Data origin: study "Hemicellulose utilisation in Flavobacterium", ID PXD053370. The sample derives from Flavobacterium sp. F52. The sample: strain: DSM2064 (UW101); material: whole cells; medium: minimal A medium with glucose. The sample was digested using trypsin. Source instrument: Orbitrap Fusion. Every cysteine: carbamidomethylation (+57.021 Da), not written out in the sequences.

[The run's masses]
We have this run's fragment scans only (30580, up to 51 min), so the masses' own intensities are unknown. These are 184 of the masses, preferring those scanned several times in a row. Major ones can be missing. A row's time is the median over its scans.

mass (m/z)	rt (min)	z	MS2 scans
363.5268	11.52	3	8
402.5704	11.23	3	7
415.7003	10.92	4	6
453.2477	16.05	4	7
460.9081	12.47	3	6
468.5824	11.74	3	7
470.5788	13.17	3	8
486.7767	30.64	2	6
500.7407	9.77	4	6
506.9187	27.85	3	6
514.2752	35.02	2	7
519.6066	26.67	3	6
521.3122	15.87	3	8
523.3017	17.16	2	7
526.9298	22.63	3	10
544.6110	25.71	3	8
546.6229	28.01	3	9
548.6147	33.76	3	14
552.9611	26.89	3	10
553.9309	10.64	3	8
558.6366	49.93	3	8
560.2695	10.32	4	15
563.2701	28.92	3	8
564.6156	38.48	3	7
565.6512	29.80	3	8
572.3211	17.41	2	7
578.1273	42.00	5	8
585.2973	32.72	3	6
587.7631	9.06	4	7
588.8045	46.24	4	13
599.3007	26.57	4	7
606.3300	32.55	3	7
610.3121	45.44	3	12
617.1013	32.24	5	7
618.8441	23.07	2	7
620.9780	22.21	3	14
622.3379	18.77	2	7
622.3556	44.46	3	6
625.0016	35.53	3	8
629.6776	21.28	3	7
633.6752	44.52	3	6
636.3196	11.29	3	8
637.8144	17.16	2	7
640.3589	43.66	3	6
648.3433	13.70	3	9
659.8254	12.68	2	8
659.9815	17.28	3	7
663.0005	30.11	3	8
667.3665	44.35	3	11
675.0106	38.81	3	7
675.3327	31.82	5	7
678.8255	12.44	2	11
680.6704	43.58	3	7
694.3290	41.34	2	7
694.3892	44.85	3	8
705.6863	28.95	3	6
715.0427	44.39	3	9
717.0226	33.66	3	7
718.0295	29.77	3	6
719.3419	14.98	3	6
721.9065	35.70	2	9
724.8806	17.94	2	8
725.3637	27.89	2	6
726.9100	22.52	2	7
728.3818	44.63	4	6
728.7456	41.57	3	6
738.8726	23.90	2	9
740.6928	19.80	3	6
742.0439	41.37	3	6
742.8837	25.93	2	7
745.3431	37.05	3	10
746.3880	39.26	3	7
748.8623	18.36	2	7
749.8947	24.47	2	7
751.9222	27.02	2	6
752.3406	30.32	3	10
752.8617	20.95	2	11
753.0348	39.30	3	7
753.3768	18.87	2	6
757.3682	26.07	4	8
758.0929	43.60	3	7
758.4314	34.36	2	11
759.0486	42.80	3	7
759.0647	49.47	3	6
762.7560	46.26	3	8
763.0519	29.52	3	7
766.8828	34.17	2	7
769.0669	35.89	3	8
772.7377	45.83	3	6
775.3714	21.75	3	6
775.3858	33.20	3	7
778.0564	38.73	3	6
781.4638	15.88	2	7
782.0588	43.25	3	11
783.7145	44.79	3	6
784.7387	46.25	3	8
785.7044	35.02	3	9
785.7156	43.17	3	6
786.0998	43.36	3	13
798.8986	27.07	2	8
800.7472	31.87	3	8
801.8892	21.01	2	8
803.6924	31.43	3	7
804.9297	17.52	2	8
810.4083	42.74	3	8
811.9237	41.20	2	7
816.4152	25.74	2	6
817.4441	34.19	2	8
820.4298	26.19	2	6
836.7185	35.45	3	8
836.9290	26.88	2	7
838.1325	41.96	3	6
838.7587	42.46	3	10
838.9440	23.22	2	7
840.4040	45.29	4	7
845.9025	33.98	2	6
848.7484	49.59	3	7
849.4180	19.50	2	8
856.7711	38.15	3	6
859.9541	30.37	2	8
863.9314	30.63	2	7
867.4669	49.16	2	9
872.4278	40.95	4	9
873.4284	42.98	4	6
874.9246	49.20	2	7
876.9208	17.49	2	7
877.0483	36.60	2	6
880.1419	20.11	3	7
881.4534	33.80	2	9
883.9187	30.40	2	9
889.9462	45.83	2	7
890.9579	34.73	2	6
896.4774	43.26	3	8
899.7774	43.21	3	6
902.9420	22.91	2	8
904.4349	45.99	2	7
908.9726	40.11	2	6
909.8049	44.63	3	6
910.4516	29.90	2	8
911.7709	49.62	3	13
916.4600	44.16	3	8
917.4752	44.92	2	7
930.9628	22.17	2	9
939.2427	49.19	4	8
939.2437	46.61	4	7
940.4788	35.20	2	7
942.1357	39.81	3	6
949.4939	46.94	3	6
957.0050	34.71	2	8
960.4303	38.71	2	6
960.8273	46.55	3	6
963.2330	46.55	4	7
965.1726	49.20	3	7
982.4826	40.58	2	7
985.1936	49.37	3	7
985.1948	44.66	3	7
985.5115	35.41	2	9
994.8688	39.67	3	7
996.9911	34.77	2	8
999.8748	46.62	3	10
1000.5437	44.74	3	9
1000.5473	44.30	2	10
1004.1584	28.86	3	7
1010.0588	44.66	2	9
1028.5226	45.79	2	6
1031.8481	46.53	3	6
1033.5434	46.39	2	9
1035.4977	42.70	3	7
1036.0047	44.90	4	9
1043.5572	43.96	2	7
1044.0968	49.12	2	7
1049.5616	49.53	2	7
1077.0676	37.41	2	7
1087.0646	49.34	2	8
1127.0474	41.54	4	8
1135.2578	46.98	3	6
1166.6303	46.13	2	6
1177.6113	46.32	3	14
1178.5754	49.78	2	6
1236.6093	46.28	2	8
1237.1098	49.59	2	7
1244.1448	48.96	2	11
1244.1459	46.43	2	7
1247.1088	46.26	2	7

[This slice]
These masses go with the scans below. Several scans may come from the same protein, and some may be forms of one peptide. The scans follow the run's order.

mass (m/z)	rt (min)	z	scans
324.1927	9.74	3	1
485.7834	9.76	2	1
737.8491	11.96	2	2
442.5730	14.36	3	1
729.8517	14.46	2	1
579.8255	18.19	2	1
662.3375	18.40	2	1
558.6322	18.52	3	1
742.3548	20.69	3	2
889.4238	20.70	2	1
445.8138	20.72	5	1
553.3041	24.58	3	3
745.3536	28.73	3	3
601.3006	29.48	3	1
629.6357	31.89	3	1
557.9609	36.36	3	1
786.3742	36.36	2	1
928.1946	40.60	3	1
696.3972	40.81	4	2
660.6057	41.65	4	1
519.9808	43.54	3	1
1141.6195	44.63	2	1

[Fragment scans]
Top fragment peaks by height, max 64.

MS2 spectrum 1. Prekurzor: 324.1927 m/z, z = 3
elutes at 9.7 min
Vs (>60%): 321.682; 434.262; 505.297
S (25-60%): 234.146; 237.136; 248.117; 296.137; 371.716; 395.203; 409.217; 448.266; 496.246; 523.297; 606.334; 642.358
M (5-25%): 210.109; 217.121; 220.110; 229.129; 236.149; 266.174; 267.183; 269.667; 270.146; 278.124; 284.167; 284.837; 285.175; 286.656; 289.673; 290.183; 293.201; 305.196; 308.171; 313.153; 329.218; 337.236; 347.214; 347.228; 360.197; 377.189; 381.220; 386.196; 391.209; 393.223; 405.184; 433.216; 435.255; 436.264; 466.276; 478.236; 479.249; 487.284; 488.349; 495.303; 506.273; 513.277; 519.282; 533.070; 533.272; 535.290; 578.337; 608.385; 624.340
Best hit: TKVHASISK, 0.99
Assigned peaks:
| m/z | ion |
|---|---|
| 217.121 | y2-NH3 |
| 234.146 | y2 |
| 278.124 | internal HAS-H2O |
| 296.137 | internal HAS |
| 308.171 | internal VHA |
| 321.682 | y6++ |
| 329.218 | b3 |
| 347.228 | y3 |
| 395.203 | internal VHAS |
| 409.217 | internal HASI |
| 434.262 | y4 |
| 436.264 | internal KVHA |
| 448.266 | b4-H2O |
| 466.276 | b4 |
| 487.284 | y5-H2O |
| 505.297 | y5 |
| 606.334 | b6-H2O |
| 624.340 | b6 |
| 642.358 | y6 |

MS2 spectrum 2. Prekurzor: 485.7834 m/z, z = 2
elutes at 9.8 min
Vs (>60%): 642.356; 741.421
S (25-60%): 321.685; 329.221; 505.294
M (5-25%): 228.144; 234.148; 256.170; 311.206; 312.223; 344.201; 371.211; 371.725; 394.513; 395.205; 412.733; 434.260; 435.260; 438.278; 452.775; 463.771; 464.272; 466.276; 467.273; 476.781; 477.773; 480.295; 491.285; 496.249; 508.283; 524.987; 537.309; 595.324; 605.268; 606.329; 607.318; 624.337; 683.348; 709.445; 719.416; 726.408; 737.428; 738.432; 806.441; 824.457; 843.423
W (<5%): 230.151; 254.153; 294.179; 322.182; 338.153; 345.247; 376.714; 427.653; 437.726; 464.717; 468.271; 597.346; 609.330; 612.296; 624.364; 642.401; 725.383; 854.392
The same neutral mass as scan 1, in a different charge state and at about the same time. Shared peaks include scan 1's b3, b4, b6, y2, y4, y5, y6 and y6++.
Best hit: TKVHASISK, 0.90
Assigned peaks:
| m/z | ion |
|---|---|
| 230.151 | b2 |
| 234.148 | y2 |
| 311.206 | b3-H2O |
| 321.685 | y6++ |
| 329.221 | b3 |
| 371.211 | y7++ |
| 395.205 | internal VHAS |
| 412.733 | b8++ |
| 434.260 | y4 |
| 435.260 | y8++ |
| 438.278 | a4 |
| 466.276 | b4 |
| 476.781 | p-H2O++ |
| 505.294 | y5 |
| 537.309 | b5 |
| 606.329 | b6-H2O |
| 607.318 | b6-NH3 |
| 624.337 | b6 |
| 642.356 | y6 |
| 719.416 | b7-H2O |
| 737.428 | b7 |
| 741.421 | y7 |
| 806.441 | b8-H2O |
| 824.457 | b8 |

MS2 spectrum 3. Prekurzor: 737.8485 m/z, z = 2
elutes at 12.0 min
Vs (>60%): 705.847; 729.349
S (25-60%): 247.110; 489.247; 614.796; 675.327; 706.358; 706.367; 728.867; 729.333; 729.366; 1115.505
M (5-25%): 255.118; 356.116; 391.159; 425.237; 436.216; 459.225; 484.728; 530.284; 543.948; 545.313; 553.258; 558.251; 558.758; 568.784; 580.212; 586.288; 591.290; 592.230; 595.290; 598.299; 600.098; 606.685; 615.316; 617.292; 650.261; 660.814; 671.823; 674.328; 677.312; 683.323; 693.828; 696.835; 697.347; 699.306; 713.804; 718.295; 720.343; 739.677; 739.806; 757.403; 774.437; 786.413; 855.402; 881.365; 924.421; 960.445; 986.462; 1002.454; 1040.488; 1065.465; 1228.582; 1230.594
Best hit: M[+15.9949]VIEDNPDNQKR, 0.99
Assigned peaks:
| m/z | ion |
|---|---|
| 247.110 | b2 |
| 425.237 | b4-CH4SO |
| 436.216 | y7++ |
| 484.728 | y8-H2O++ |
| 545.313 | y4 |
| 558.251 | y9++ |
| 558.758 | y9++ M+1 |
| 614.796 | y10++ |
| 705.847 | p-CH4SO++ |
| 718.295 | b6 |
| 729.333 | p-NH3++ |
| 757.403 | y6 |
| 986.462 | y8 |
| 1115.505 | y9 |
| 1228.582 | y10 |

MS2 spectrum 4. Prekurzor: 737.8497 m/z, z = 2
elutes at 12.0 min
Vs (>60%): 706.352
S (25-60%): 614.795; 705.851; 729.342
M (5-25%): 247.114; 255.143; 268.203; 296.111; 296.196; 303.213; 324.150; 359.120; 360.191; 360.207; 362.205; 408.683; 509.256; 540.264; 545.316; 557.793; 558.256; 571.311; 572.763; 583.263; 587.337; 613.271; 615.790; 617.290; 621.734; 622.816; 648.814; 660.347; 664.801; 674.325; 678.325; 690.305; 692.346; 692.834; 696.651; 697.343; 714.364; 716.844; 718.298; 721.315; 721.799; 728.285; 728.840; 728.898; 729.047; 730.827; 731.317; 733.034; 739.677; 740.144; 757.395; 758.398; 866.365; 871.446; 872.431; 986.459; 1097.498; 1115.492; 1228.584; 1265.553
The same precursor as scan 3 and at about the same time. Recurring here: that scan's b6, y4, y6, y8, y9, y9++, y10 and y10++.
Best hit: M[+15.9949]VIEDNPDNQKR, 0.99
Assigned peaks:
| m/z | ion |
|---|---|
| 247.114 | b2 |
| 296.196 | b3-CH4SO |
| 303.213 | y2 |
| 359.120 | internal EDN |
| 360.191 | b3 |
| 540.264 | b5-CH4SO |
| 545.316 | y4 |
| 558.256 | y9++ |
| 614.795 | y10++ |
| 660.347 | y5 |
| 690.305 | a6 |
| 705.851 | p-CH4SO++ |
| 706.352 | p-CH4SO++ M+1 |
| 718.298 | b6 |
| 728.840 | p-H2O++ |
| 729.342 | p-NH3++ |
| 757.395 | y6 |
| 871.446 | y7 |
| 986.459 | y8 |
| 1097.498 | y9-H2O |
| 1115.492 | y9 |
| 1228.584 | y10 |

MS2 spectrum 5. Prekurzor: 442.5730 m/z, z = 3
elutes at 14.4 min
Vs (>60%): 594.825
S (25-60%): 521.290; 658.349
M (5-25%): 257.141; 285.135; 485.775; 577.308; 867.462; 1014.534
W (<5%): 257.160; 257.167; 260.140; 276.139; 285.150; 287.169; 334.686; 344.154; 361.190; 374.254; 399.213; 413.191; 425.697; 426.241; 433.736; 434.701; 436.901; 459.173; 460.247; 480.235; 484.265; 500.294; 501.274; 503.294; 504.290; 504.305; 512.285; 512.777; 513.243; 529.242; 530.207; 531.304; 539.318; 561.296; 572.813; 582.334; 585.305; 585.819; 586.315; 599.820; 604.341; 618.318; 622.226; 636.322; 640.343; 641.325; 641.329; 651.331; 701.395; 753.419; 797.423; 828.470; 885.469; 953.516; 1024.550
Best hit: HFAGVRPTVADR, 0.99
Assigned peaks:
| m/z | ion |
|---|---|
| 257.141 | a2 |
| 285.135 | b2 |
| 334.686 | b6++ |
| 344.154 | y3-NH3 |
| 361.190 | y3 |
| 399.213 | y7-NH3++ |
| 413.191 | b4 |
| 433.736 | b8++ |
| 436.901 | p-NH3+++ |
| 460.247 | y4 |
| 485.775 | y9++ |
| 512.285 | y10-H2O++ |
| 512.777 | y10-NH3++ |
| 521.290 | y10++ |
| 561.296 | y5 |
| 585.819 | y11-H2O++ |
| 586.315 | y11-NH3++ |
| 594.825 | y11++ |
| 640.343 | y6-H2O |
| 641.325 | y6-NH3 |
| 651.331 | b6-NH3 |
| 658.349 | y6 |
| 797.423 | y7-NH3 |
| 953.516 | y9-NH3 |
| 1024.550 | y10-NH3 |

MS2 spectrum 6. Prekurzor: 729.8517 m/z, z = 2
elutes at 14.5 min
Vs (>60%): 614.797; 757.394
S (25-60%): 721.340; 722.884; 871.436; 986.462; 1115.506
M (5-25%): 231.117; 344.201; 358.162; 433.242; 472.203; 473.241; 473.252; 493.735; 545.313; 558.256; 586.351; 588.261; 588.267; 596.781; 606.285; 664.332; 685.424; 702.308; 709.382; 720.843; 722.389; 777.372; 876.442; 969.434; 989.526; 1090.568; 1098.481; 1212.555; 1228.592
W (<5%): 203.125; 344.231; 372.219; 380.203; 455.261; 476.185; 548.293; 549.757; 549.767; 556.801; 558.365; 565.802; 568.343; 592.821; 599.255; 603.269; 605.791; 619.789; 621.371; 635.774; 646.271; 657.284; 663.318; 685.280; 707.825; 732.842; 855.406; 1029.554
Compared with scan 3, the neutral mass is about 15.99 Da lighter. Shared peaks include that scan's y4, y6, y8, y9, y9++, y10 and y10++. Shifted by that mass: scan 3's b2 to 231.117, b6 to 702.308.
Best hit: MVIEDNPDNQKR, 0.99
Assigned peaks:
| m/z | ion |
|---|---|
| 231.117 | b2 |
| 344.201 | b3 |
| 358.162 | internal IED |
| 472.203 | internal IEDN |
| 473.241 | b4 |
| 493.735 | y8++ |
| 545.313 | y4 |
| 558.256 | y9++ |
| 588.267 | b5 |
| 605.791 | y10-H2O++ |
| 606.285 | y10-NH3++ |
| 614.797 | y10++ |
| 664.332 | y11++ |
| 685.280 | b6-NH3 |
| 702.308 | b6 |
| 720.843 | p-H2O++ |
| 721.340 | p-NH3++ |
| 757.394 | y6 |
| 871.436 | y7 |
| 969.434 | y8-NH3 |
| 986.462 | y8 |
| 1098.481 | y9-NH3 |
| 1115.506 | y9 |
| 1228.592 | y10 |

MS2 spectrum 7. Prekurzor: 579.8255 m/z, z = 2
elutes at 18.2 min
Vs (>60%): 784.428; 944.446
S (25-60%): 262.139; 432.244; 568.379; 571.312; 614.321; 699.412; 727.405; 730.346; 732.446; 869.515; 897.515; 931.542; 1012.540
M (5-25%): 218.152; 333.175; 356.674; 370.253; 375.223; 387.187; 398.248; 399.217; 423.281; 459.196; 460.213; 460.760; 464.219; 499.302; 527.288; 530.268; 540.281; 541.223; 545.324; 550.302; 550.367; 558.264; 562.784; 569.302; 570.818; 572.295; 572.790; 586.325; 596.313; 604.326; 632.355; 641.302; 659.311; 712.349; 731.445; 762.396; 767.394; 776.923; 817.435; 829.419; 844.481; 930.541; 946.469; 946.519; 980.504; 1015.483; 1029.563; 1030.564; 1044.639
Best hit: RQLESLGLDK, 0.50; RQLESIGLDK, 0.50
These differ only by I and L, which have the same mass.
Assigned peaks, taking the likeliest candidate:
| m/z | ion |
|---|---|
| 262.139 | y2 |
| 370.253 | a3 |
| 375.223 | y3 |
| 387.187 | internal ESLG |
| 398.248 | b3 |
| 432.244 | y4 |
| 527.288 | b4 |
| 545.324 | y5 |
| 570.818 | p-H2O++ |
| 571.312 | p-NH3++ |
| 586.325 | a5 |
| 596.313 | b5-H2O |
| 614.321 | b5 |
| 632.355 | y6 |
| 699.412 | a6 |
| 727.405 | b6 |
| 767.394 | b7-NH3 |
| 784.428 | b7 |
| 869.515 | a8 |
| 897.515 | b8 |
| 1012.540 | b9 |

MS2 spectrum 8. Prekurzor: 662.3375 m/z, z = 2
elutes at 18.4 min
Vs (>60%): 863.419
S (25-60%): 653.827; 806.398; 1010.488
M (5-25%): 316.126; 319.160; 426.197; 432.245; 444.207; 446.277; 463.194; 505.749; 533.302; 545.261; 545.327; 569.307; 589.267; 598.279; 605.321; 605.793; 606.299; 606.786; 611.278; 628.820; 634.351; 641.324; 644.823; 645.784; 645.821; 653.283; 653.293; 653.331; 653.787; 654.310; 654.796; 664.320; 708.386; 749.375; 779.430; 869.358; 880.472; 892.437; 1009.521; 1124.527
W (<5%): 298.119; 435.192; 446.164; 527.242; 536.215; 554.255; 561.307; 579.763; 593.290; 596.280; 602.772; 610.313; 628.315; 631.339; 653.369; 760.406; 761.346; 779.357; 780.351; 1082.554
Best hit: GEKETAYILDGK, 0.90
Assigned peaks:
| m/z | ion |
|---|---|
| 319.160 | y3 |
| 426.197 | b4-H2O |
| 432.245 | y4 |
| 444.207 | b4 |
| 527.242 | b5-H2O |
| 545.261 | b5 |
| 545.327 | y5 |
| 569.307 | y10++ |
| 598.279 | b6-H2O |
| 653.331 | p-H2O++ |
| 653.827 | p-NH3++ |
| 708.386 | y6 |
| 761.346 | b7-H2O |
| 779.357 | b7 |
| 779.430 | y7 |
| 880.472 | y8 |
| 892.437 | b8 |
| 1009.521 | y9 |

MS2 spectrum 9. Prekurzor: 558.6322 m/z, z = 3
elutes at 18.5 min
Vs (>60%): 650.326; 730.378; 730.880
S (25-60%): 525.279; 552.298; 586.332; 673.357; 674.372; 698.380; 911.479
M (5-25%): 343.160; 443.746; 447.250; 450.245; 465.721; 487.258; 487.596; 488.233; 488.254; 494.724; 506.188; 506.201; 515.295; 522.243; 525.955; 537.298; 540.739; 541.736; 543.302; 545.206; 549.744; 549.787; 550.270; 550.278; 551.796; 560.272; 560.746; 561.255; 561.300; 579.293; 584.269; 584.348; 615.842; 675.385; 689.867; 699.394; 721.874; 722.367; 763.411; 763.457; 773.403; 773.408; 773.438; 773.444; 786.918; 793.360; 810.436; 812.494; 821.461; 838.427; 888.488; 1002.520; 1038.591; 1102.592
Best hit: TLNDKPELLAEM[+15.9949]RK, 0.99
Assigned peaks:
| m/z | ion |
|---|---|
| 343.160 | internal LND |
| 450.245 | y3 |
| 487.258 | y12+++ |
| 487.596 | y12+++ M+1 |
| 537.298 | p-CH4SO+++ |
| 551.796 | y9++ |
| 552.298 | y9++ M+1 |
| 579.293 | y4 |
| 586.332 | y5-CH4SO |
| 615.842 | y10++ |
| 650.326 | y5 |
| 673.357 | y11++ |
| 698.380 | y12-CH4SO++ |
| 721.874 | y12-NH3++ |
| 730.378 | y12++ |
| 730.880 | y12++ M+1 |
| 763.411 | y6 |
| 786.918 | y13++ |
| 812.494 | y7-CH4SO |
| 911.479 | b8 |
| 1038.591 | y9-CH4SO |
| 1102.592 | y9 |

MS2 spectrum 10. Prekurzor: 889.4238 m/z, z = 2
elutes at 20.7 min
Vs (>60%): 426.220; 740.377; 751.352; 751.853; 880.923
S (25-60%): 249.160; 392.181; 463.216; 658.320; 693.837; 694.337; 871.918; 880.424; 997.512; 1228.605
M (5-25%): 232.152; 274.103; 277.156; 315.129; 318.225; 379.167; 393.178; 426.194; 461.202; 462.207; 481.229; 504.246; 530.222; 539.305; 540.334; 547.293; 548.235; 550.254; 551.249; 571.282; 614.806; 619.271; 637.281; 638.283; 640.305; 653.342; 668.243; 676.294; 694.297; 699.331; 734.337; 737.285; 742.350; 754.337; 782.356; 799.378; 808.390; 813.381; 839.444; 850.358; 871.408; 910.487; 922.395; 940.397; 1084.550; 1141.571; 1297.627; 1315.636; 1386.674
Best hit: YLDASSGSSAVSNIGHGR, 0.99
Assigned peaks:
| m/z | ion |
|---|---|
| 249.160 | a2 |
| 274.103 | internal DAS |
| 277.156 | b2 |
| 392.181 | b3 |
| 426.220 | y4 |
| 463.216 | b4 |
| 539.305 | y5 |
| 550.254 | b5 |
| 571.282 | y12++ |
| 614.806 | y13++ |
| 619.271 | b6-H2O |
| 637.281 | b6 |
| 653.342 | y6 |
| 658.320 | y14++ |
| 676.294 | b7-H2O |
| 693.837 | y15++ |
| 694.297 | b7 |
| 694.337 | y15++ M+1 |
| 740.377 | y7 |
| 742.350 | y16-H2O++ |
| 751.352 | y16++ |
| 751.853 | y16++ M+1 |
| 799.378 | y17-NH3++ |
| 839.444 | y8 |
| 850.358 | b9-H2O |
| 880.424 | p-H2O++ |
| 880.923 | p-NH3++ |
| 910.487 | y9 |
| 997.512 | y10 |
| 1084.550 | y11 |
| 1141.571 | y12 |
| 1228.605 | y13 |
| 1297.627 | y14-H2O |
| 1315.636 | y14 |
| 1386.674 | y15 |

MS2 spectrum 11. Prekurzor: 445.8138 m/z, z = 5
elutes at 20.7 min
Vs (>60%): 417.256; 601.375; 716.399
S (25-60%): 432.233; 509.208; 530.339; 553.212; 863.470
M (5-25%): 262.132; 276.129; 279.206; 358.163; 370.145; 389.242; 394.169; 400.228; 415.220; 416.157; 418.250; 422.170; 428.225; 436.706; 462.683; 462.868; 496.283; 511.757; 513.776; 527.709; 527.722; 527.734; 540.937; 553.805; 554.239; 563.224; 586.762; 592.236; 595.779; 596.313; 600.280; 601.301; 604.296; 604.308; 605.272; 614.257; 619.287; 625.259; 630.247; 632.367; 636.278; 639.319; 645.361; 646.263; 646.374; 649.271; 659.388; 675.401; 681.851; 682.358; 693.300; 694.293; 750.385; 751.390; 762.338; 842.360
Best hit: YFDYHHAANDKFDAINKR, 0.99
Assigned peaks:
| m/z | ion |
|---|---|
| 400.228 | y3-NH3 |
| 416.157 | internal DYH |
| 417.256 | y3 |
| 432.233 | y7++ |
| 496.283 | y8++ |
| 530.339 | y4 |
| 553.212 | internal DYHH |
| 553.805 | y9++ |
| 563.224 | internal FDYH |
| 601.375 | y5 |
| 681.851 | y12++ |
| 682.358 | y12++ M+1 |
| 716.399 | y6 |
| 750.385 | y13++ |
| 863.470 | y7 |

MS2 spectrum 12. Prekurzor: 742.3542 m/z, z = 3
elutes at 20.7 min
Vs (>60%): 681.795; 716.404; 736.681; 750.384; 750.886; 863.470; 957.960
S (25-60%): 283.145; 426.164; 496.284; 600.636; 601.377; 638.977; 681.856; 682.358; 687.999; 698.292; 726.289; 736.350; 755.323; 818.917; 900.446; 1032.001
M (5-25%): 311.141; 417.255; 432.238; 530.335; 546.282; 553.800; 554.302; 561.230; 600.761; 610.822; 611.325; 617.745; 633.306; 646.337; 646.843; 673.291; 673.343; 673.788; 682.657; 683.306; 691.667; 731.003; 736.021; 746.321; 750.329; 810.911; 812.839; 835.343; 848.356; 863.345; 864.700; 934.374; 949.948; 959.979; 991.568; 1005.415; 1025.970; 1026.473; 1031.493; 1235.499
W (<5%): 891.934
Same neutral mass as scan 11, at another charge and at about the same time. Recurring here: scan 11's y5, y6, y7, y7++, y8++, y9++, y12++ and y13++.
Best hit: YFDYHHAANDKFDAINKR, 0.99
Assigned peaks:
| m/z | ion |
|---|---|
| 283.145 | a2 |
| 311.141 | b2 |
| 417.255 | y3 |
| 426.164 | b3 |
| 432.238 | y7++ |
| 496.284 | y8++ |
| 530.335 | y4 |
| 553.800 | y9++ |
| 554.302 | y9++ M+1 |
| 600.636 | y15+++ |
| 601.377 | y5 |
| 610.822 | y10++ |
| 617.745 | b10++ |
| 638.977 | y16+++ |
| 646.337 | y11++ |
| 646.843 | y11++ M+1 |
| 673.291 | b11-NH3++ |
| 673.343 | y12-NH3++ |
| 673.788 | b11-NH3++ M+1 |
| 681.795 | b11++ |
| 681.856 | y12++ |
| 682.358 | y12++ M+1 |
| 687.999 | y17+++ |
| 698.292 | a5 |
| 716.404 | y6 |
| 726.289 | b5 |
| 736.350 | p-H2O+++ |
| 736.681 | p-NH3+++ |
| 746.321 | b12-H2O++ |
| 750.384 | y13++ |
| 750.886 | y13++ M+1 |
| 755.323 | b12++ |
| 812.839 | b13++ |
| 818.917 | y14++ |
| 848.356 | b14++ |
| 863.345 | b6 |
| 863.470 | y7 |
| 891.934 | y15-NH3++ |
| 900.446 | y15++ |
| 934.374 | b7 |
| 957.960 | y16++ |
| 991.568 | y8 |
| 1005.415 | b8 |
| 1025.970 | b17++ |
| 1026.473 | b17++ M+1 |
| 1031.493 | y17++ |

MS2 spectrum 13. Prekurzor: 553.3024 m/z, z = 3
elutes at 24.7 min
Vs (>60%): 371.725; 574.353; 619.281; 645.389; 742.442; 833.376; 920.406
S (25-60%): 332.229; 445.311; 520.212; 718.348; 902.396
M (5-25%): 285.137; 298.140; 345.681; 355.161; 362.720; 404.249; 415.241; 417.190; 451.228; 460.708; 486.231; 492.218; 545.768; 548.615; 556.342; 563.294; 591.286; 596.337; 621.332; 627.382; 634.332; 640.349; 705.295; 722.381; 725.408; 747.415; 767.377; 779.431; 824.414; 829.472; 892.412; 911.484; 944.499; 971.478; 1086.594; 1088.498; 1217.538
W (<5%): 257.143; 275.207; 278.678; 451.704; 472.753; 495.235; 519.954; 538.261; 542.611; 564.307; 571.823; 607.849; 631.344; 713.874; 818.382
Relative to scan 9, the neutral mass is about 15.99 Da lighter. Recurring here: that scan's b8. Moved by the same mass, divided by the ion's charge: that scan's y4 to 563.294, y5 to 634.332, y6 to 747.415, y9 to 1086.594, y10++ to 607.849.
Best hit: TLNDKPELLAEMRK, 0.90
Assigned peaks:
| m/z | ion |
|---|---|
| 563.294 | y4 |
| 607.849 | y10++ |
| 634.332 | y5 |
| 713.874 | y12-NH3++ |
| 722.381 | y12++ |
| 747.415 | y6 |
| 911.484 | b8 |
| 1086.594 | y9 |

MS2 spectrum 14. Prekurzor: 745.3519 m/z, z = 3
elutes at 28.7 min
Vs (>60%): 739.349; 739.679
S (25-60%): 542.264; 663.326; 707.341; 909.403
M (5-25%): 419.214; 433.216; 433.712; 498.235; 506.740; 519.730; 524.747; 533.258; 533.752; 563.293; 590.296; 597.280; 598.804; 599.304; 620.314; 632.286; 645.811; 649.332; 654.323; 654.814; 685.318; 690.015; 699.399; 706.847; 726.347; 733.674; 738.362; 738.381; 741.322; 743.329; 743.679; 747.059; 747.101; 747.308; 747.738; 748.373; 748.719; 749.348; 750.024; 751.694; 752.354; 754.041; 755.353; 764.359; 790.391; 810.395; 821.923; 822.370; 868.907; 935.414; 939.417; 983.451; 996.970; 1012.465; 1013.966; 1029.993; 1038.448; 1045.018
Best hit: QNKEN[+0.9840]HIFALESDSGGFSPR, 0.45; QN[+0.9840]KENHIFALESDSGGFSPR, 0.40; Q[+0.9840]NKENHIFALESDSGGFSPR, 0.10
Positional isomers that this scan does not fully resolve.
Assigned peaks, taking the likeliest candidate:
| m/z | ion |
|---|---|
| 433.216 | b7++ |
| 498.235 | b8-NH3++ |
| 506.740 | b8++ |
| 519.730 | y10++ |
| 533.258 | b9-H2O++ |
| 533.752 | b9-NH3++ |
| 542.264 | b9++ |
| 563.293 | y5 |
| 590.296 | b10-NH3++ |
| 598.804 | b10++ |
| 599.304 | b10++ M+1 |
| 620.314 | y6 |
| 654.323 | b11-H2O++ |
| 654.814 | b11-NH3++ |
| 663.326 | b11++ |
| 685.318 | y13++ |
| 706.847 | b12++ |
| 707.341 | y7 |
| 739.349 | p-H2O+++ |
| 739.679 | p-NH3+++ |
| 755.353 | b13-H2O++ |
| 764.359 | b13++ |
| 810.395 | y15++ |
| 822.370 | y8 |
| 909.403 | y9 |
| 1012.465 | b8 |
| 1038.448 | y10 |

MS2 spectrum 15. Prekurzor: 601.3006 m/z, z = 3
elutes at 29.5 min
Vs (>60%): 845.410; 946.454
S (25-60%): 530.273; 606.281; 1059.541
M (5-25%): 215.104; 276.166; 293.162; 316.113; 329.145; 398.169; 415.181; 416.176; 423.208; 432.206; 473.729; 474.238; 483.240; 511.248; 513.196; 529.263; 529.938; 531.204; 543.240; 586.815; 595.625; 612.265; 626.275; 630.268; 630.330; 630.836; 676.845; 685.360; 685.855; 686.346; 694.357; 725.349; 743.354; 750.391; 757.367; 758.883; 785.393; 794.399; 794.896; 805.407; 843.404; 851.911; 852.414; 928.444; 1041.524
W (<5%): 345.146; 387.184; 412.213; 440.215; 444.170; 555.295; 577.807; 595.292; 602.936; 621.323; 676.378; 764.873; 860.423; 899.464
Best hit: VNPLMDIYVSFNFSR, 0.90
Assigned peaks:
| m/z | ion |
|---|---|
| 293.162 | b3-H2O |
| 555.295 | b5 |
| 595.292 | p-H2O+++ |
| 595.625 | p-NH3+++ |
| 757.367 | y6 |
| 794.896 | y13++ |
| 843.404 | y14-NH3++ |
| 851.911 | y14++ |
| 852.414 | y14++ M+1 |
| 928.444 | b8-H2O |
| 946.454 | b8 |

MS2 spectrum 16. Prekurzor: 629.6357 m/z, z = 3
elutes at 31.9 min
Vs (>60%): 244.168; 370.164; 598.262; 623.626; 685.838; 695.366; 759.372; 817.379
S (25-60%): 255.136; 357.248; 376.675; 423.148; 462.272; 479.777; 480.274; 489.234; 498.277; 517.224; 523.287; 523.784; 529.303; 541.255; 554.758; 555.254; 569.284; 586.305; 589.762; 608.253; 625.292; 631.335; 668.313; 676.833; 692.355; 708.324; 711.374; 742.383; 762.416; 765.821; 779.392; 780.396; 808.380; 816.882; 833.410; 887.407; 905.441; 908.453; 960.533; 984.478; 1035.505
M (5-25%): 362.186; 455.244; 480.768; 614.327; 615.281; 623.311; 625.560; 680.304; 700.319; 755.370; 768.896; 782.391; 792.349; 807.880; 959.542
Best hit: [+26.0157]-LDDFPHTGAQSYGDLPK, 0.70
Assigned peaks:
| m/z | ion |
|---|---|
| 244.168 | y2 |
| 255.136 | b2 |
| 357.248 | y3 |
| 370.164 | b3 |
| 423.148 | internal SYGD |
| 455.244 | y4-NH3 |
| 489.234 | a4 |
| 517.224 | b4 |
| 529.303 | y5 |
| 554.758 | b10++ |
| 589.762 | b11-NH3++ |
| 598.262 | b11++ |
| 623.626 | p-H2O+++ |
| 676.833 | y13-H2O++ |
| 685.838 | y13++ |
| 692.355 | y6 |
| 708.324 | b13++ |
| 759.372 | y14++ |
| 765.821 | b14++ |
| 779.392 | y7 |
| 807.880 | y15-H2O++ |
| 808.380 | y15-NH3++ |
| 816.882 | y15++ |
| 817.379 | y15++ M+1 |
| 1035.505 | y10 |

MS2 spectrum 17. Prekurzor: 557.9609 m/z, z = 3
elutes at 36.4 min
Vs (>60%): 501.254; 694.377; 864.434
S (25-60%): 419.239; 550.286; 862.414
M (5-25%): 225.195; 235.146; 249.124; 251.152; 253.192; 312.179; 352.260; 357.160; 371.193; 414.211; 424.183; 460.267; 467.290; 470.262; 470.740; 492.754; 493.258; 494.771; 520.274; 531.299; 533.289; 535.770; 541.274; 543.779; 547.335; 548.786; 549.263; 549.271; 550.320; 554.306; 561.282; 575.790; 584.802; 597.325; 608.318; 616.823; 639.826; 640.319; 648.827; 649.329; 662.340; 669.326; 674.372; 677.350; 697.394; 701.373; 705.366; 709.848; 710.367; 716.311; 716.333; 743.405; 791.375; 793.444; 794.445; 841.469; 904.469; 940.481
Best hit: VYLQEVM[+15.9949]VPHWVR, 0.99
Assigned peaks:
| m/z | ion |
|---|---|
| 235.146 | a2 |
| 371.193 | internal LQE |
| 460.267 | y3 |
| 470.262 | internal LQEV |
| 470.740 | y7++ |
| 520.274 | y8++ |
| 575.790 | y9-H2O++ |
| 584.802 | y9++ |
| 597.325 | y4 |
| 639.826 | y10-H2O++ |
| 640.319 | y10-NH3++ |
| 648.827 | y10++ |
| 677.350 | y5-NH3 |
| 694.377 | y5 |
| 705.366 | y11++ |
| 793.444 | y6 |
| 940.481 | y7 |

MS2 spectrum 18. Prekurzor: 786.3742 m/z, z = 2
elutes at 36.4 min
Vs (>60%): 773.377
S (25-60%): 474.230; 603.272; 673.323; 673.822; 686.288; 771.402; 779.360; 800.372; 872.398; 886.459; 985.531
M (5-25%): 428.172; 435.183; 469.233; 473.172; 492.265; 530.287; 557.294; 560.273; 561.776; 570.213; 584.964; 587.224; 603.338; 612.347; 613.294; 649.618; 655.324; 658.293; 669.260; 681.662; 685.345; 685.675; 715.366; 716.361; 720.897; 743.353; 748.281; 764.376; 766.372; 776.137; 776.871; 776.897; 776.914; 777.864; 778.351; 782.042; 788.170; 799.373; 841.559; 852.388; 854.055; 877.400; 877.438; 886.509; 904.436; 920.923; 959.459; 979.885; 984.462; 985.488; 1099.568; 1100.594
Best hit: NDGWNVIGIEPSDR, 0.99
Assigned peaks:
| m/z | ion |
|---|---|
| 473.172 | b4 |
| 474.230 | y4 |
| 587.224 | b5 |
| 603.272 | y5 |
| 658.293 | a6 |
| 669.260 | b6-NH3 |
| 686.288 | b6 |
| 716.361 | y6 |
| 773.377 | y7 |
| 777.864 | p-NH3++ |
| 799.373 | b7 |
| 886.459 | y8 |
| 985.531 | y9 |
| 1099.568 | y10 |

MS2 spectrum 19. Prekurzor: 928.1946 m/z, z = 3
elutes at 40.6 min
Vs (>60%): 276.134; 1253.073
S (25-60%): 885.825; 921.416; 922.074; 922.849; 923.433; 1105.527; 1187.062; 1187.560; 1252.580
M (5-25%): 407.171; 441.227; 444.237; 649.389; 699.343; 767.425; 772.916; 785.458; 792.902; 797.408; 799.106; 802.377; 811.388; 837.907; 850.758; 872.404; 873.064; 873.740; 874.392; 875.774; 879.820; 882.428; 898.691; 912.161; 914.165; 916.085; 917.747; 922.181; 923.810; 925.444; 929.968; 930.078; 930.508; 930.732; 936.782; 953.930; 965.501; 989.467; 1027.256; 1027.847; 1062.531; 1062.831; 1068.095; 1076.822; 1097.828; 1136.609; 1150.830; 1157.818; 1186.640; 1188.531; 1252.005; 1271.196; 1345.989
Best hit: KIGIVTNQTGILSDKTHLVDFLLEK, 0.60
Assigned peaks:
| m/z | ion |
|---|---|
| 649.389 | y5 |
| 772.916 | y13++ |
| 922.181 | p-H2O+++ |
| 1136.609 | y20++ |
| 1271.196 | y23++ |

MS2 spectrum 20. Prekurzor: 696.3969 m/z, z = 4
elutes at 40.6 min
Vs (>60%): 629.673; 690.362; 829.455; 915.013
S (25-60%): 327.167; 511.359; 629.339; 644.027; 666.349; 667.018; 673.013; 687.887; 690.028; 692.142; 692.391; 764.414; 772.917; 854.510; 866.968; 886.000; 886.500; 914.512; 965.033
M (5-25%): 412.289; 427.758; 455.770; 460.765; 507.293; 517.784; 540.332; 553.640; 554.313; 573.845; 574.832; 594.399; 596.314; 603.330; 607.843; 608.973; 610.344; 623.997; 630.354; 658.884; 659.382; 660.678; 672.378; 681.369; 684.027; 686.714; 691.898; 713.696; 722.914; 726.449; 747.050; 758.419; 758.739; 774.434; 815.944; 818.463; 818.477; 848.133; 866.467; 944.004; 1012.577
Best hit: KIGIVTNQTGILSDKTHLVDFLLEK, 0.90
Assigned peaks:
| m/z | ion |
|---|---|
| 412.289 | b4 |
| 427.758 | b8++ |
| 511.359 | b5 |
| 594.399 | b6-H2O |
| 607.843 | y10++ |
| 691.898 | p-H2O++++ |
| 692.142 | p-NH3++++ |
| 692.391 | p-NH3++++ M+1 |
| 726.449 | b7 |
| 764.414 | y6 |
| 772.917 | y13++ |
| 829.455 | y14++ |
| 854.510 | b8 |
| 886.000 | y15++ |
| 886.500 | y15++ M+1 |
| 914.512 | y16++ |
| 915.013 | y16++ M+1 |
| 965.033 | y17++ |
| 1012.577 | b10 |

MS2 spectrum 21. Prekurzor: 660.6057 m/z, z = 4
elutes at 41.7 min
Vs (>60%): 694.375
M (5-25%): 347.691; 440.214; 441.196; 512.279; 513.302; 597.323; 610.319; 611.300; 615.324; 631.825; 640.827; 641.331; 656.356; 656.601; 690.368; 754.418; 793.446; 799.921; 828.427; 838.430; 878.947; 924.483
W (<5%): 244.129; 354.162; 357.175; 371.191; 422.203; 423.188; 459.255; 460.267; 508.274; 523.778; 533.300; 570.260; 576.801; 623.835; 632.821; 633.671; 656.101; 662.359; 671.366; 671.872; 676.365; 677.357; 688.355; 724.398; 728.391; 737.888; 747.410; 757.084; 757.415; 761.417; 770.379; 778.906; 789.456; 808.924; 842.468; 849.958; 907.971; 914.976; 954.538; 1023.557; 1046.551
Best hit: QLESLGLDKVYLQEVMVPHWVR, 0.50; QLESIGLDKVYLQEVMVPHWVR, 0.50
These differ only by I and L, which have the same mass.
Assigned peaks, taking the likeliest candidate:
| m/z | ion |
|---|---|
| 244.129 | internal DK |
| 347.691 | y5++ |
| 354.162 | b3-NH3 |
| 357.175 | internal QEV |
| 371.191 | b3 |
| 440.214 | b4-H2O |
| 441.196 | b4-NH3 |
| 460.267 | y3 |
| 512.279 | y8++ |
| 533.300 | b10-H2O++ |
| 576.801 | y9++ |
| 597.323 | y4 |
| 610.319 | b6-H2O |
| 611.300 | b6-NH3 |
| 615.324 | b11-NH3++ |
| 623.835 | b11++ |
| 631.825 | y10-H2O++ |
| 633.671 | y15+++ |
| 640.827 | y10++ |
| 641.331 | y10++ M+1 |
| 656.101 | p-H2O++++ |
| 656.356 | p-NH3++++ |
| 656.601 | p-NH3++++ M+1 |
| 671.366 | y16+++ |
| 671.872 | b12-NH3++ |
| 677.357 | y5-NH3 |
| 690.368 | y17+++ |
| 694.375 | y5 |
| 757.084 | y19+++ |
| 757.415 | y19+++ M+1 |
| 770.379 | y12-NH3++ |
| 778.906 | y12++ |
| 793.446 | y6 |
| 799.921 | b14-H2O++ |
| 808.924 | b14++ |
| 828.427 | y13++ |
| 838.430 | b8-H2O |
| 849.958 | b15-NH3++ |
| 914.976 | b16-H2O++ |
| 924.483 | y7 |
| 1023.557 | y8 |

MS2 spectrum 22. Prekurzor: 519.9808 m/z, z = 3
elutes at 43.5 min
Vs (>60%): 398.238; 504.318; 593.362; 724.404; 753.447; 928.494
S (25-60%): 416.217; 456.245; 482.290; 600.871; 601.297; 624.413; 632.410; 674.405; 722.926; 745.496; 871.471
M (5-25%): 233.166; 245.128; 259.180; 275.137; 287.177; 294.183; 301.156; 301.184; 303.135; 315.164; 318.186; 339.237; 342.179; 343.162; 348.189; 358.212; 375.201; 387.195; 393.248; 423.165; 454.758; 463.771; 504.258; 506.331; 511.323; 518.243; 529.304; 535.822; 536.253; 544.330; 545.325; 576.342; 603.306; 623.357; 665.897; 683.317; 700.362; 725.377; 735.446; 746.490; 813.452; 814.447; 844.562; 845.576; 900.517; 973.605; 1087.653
Best hit: IPFINEVLKPLFK, 0.99
Assigned peaks:
| m/z | ion |
|---|---|
| 294.183 | y2 |
| 339.237 | internal LKP |
| 343.162 | internal NEV |
| 358.212 | b3 |
| 375.201 | internal FIN |
| 456.245 | internal INEV |
| 482.290 | y12+++ |
| 504.318 | y4 |
| 535.822 | y9-NH3++ |
| 544.330 | y9++ |
| 576.342 | b10++ |
| 600.871 | y10++ |
| 601.297 | internal PFINE |
| 632.410 | y5 |
| 665.897 | y11-NH3++ |
| 674.405 | y11++ |
| 700.362 | internal PFINEV |
| 722.926 | y12++ |
| 745.496 | y6 |
| 813.452 | b7 |
| 844.562 | y7 |
| 973.605 | y8 |
| 1087.653 | y9 |

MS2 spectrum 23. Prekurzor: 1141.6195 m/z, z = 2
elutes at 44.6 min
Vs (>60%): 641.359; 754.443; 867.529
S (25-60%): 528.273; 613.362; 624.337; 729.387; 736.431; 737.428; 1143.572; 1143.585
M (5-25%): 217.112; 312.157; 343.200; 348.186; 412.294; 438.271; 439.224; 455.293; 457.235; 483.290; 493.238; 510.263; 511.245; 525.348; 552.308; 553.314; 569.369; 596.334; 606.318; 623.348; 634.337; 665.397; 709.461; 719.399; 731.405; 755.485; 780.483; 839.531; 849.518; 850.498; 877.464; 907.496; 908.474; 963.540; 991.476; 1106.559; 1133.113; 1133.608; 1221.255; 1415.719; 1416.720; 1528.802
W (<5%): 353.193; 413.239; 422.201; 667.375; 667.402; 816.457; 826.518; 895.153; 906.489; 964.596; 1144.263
Best hit: ASIANALILPDVIDFPANVNSK, 0.90
Assigned peaks:
| m/z | ion |
|---|---|
| 312.157 | internal PDV |
| 343.200 | b4 |
| 348.186 | y3 |
| 439.224 | b5-H2O |
| 457.235 | b5 |
| 510.263 | b6-H2O |
| 511.245 | b6-NH3 |
| 528.273 | b6 |
| 613.362 | a7 |
| 623.348 | b7-H2O |
| 624.337 | b7-NH3 |
| 641.359 | b7 |
| 729.387 | y7 |
| 736.431 | b8-H2O |
| 737.428 | b8-NH3 |
| 754.443 | b8 |
| 839.531 | a9 |
| 849.518 | b9-H2O |
| 850.498 | b9-NH3 |
| 867.529 | b9 |
| 964.596 | b10 |
| 991.476 | y9 |
| 1133.113 | p-NH3++ |
| 1133.608 | p-NH3++ M+1 |
| 1415.719 | y13 |
| 1416.720 | y13 M+1 |
| 1528.802 | y14 |

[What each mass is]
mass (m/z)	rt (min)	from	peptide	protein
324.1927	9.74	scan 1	TKVHASISK	-
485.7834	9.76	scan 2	TKVHASISK	-
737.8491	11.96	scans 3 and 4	M[+15.9949]VIEDNPDNQKR	-
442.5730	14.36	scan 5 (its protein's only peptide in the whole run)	HFAGVRPTVADR	thiO (rests on one peptide)
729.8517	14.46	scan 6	MVIEDNPDNQKR	-
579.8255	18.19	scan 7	RQLESLGLDK (I or L uncertain)	Carboxypeptidase Q (A0A444VUU4)
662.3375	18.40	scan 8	GEKETAYILDGK	Carboxypeptidase Q (A0A444VUU4)
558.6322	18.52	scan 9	TLNDKPELLAEM[+15.9949]RK	-
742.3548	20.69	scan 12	YFDYHHAANDKFDAINKR	Carboxypeptidase Q (A0A444VUU4)
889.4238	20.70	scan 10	YLDASSGSSAVSNIGHGR	-
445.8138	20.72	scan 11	YFDYHHAANDKFDAINKR	Carboxypeptidase Q (A0A444VUU4)
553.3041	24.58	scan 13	TLNDKPELLAEMRK	-
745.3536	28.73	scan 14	QNKEN[+0.9840]HIFALESDSGGFSPR (site uncertain)	Carboxypeptidase Q (A0A444VUU4)
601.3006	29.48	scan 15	VNPLMDIYVSFNFSR	-
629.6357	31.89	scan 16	[+26.0157]-LDDFPHTGAQSYGDLPK (uncertain)	Carboxypeptidase Q (A0A444VUU4), if the peptide is right
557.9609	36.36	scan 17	VYLQEVM[+15.9949]VPHWVR	Carboxypeptidase Q (A0A444VUU4)
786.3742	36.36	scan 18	NDGWNVIGIEPSDR	-
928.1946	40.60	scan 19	KIGIVTNQTGILSDKTHLVDFLLEK (uncertain)	-
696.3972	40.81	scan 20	KIGIVTNQTGILSDKTHLVDFLLEK	-
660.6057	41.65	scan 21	QLESLGLDKVYLQEVMVPHWVR (I or L uncertain)	Carboxypeptidase Q (A0A444VUU4)
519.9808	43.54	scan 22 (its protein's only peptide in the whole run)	IPFINEVLKPLFK	FAD dependent oxidoreductase (A0A444W0A7) (rests on one peptide)
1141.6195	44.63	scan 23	ASIANALILPDVIDFPANVNSK	-

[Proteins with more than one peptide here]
- Scans 7, 8, 11, 12, 14, 17 and 21: 6 peptides of Carboxypeptidase Q (NU08_3908, A0A444VUU4, Flavobacterium anhuiense). These scans cover residues 70-104, 342-361 and 419-436 of its 463 residues. Scan 16 may belong here too.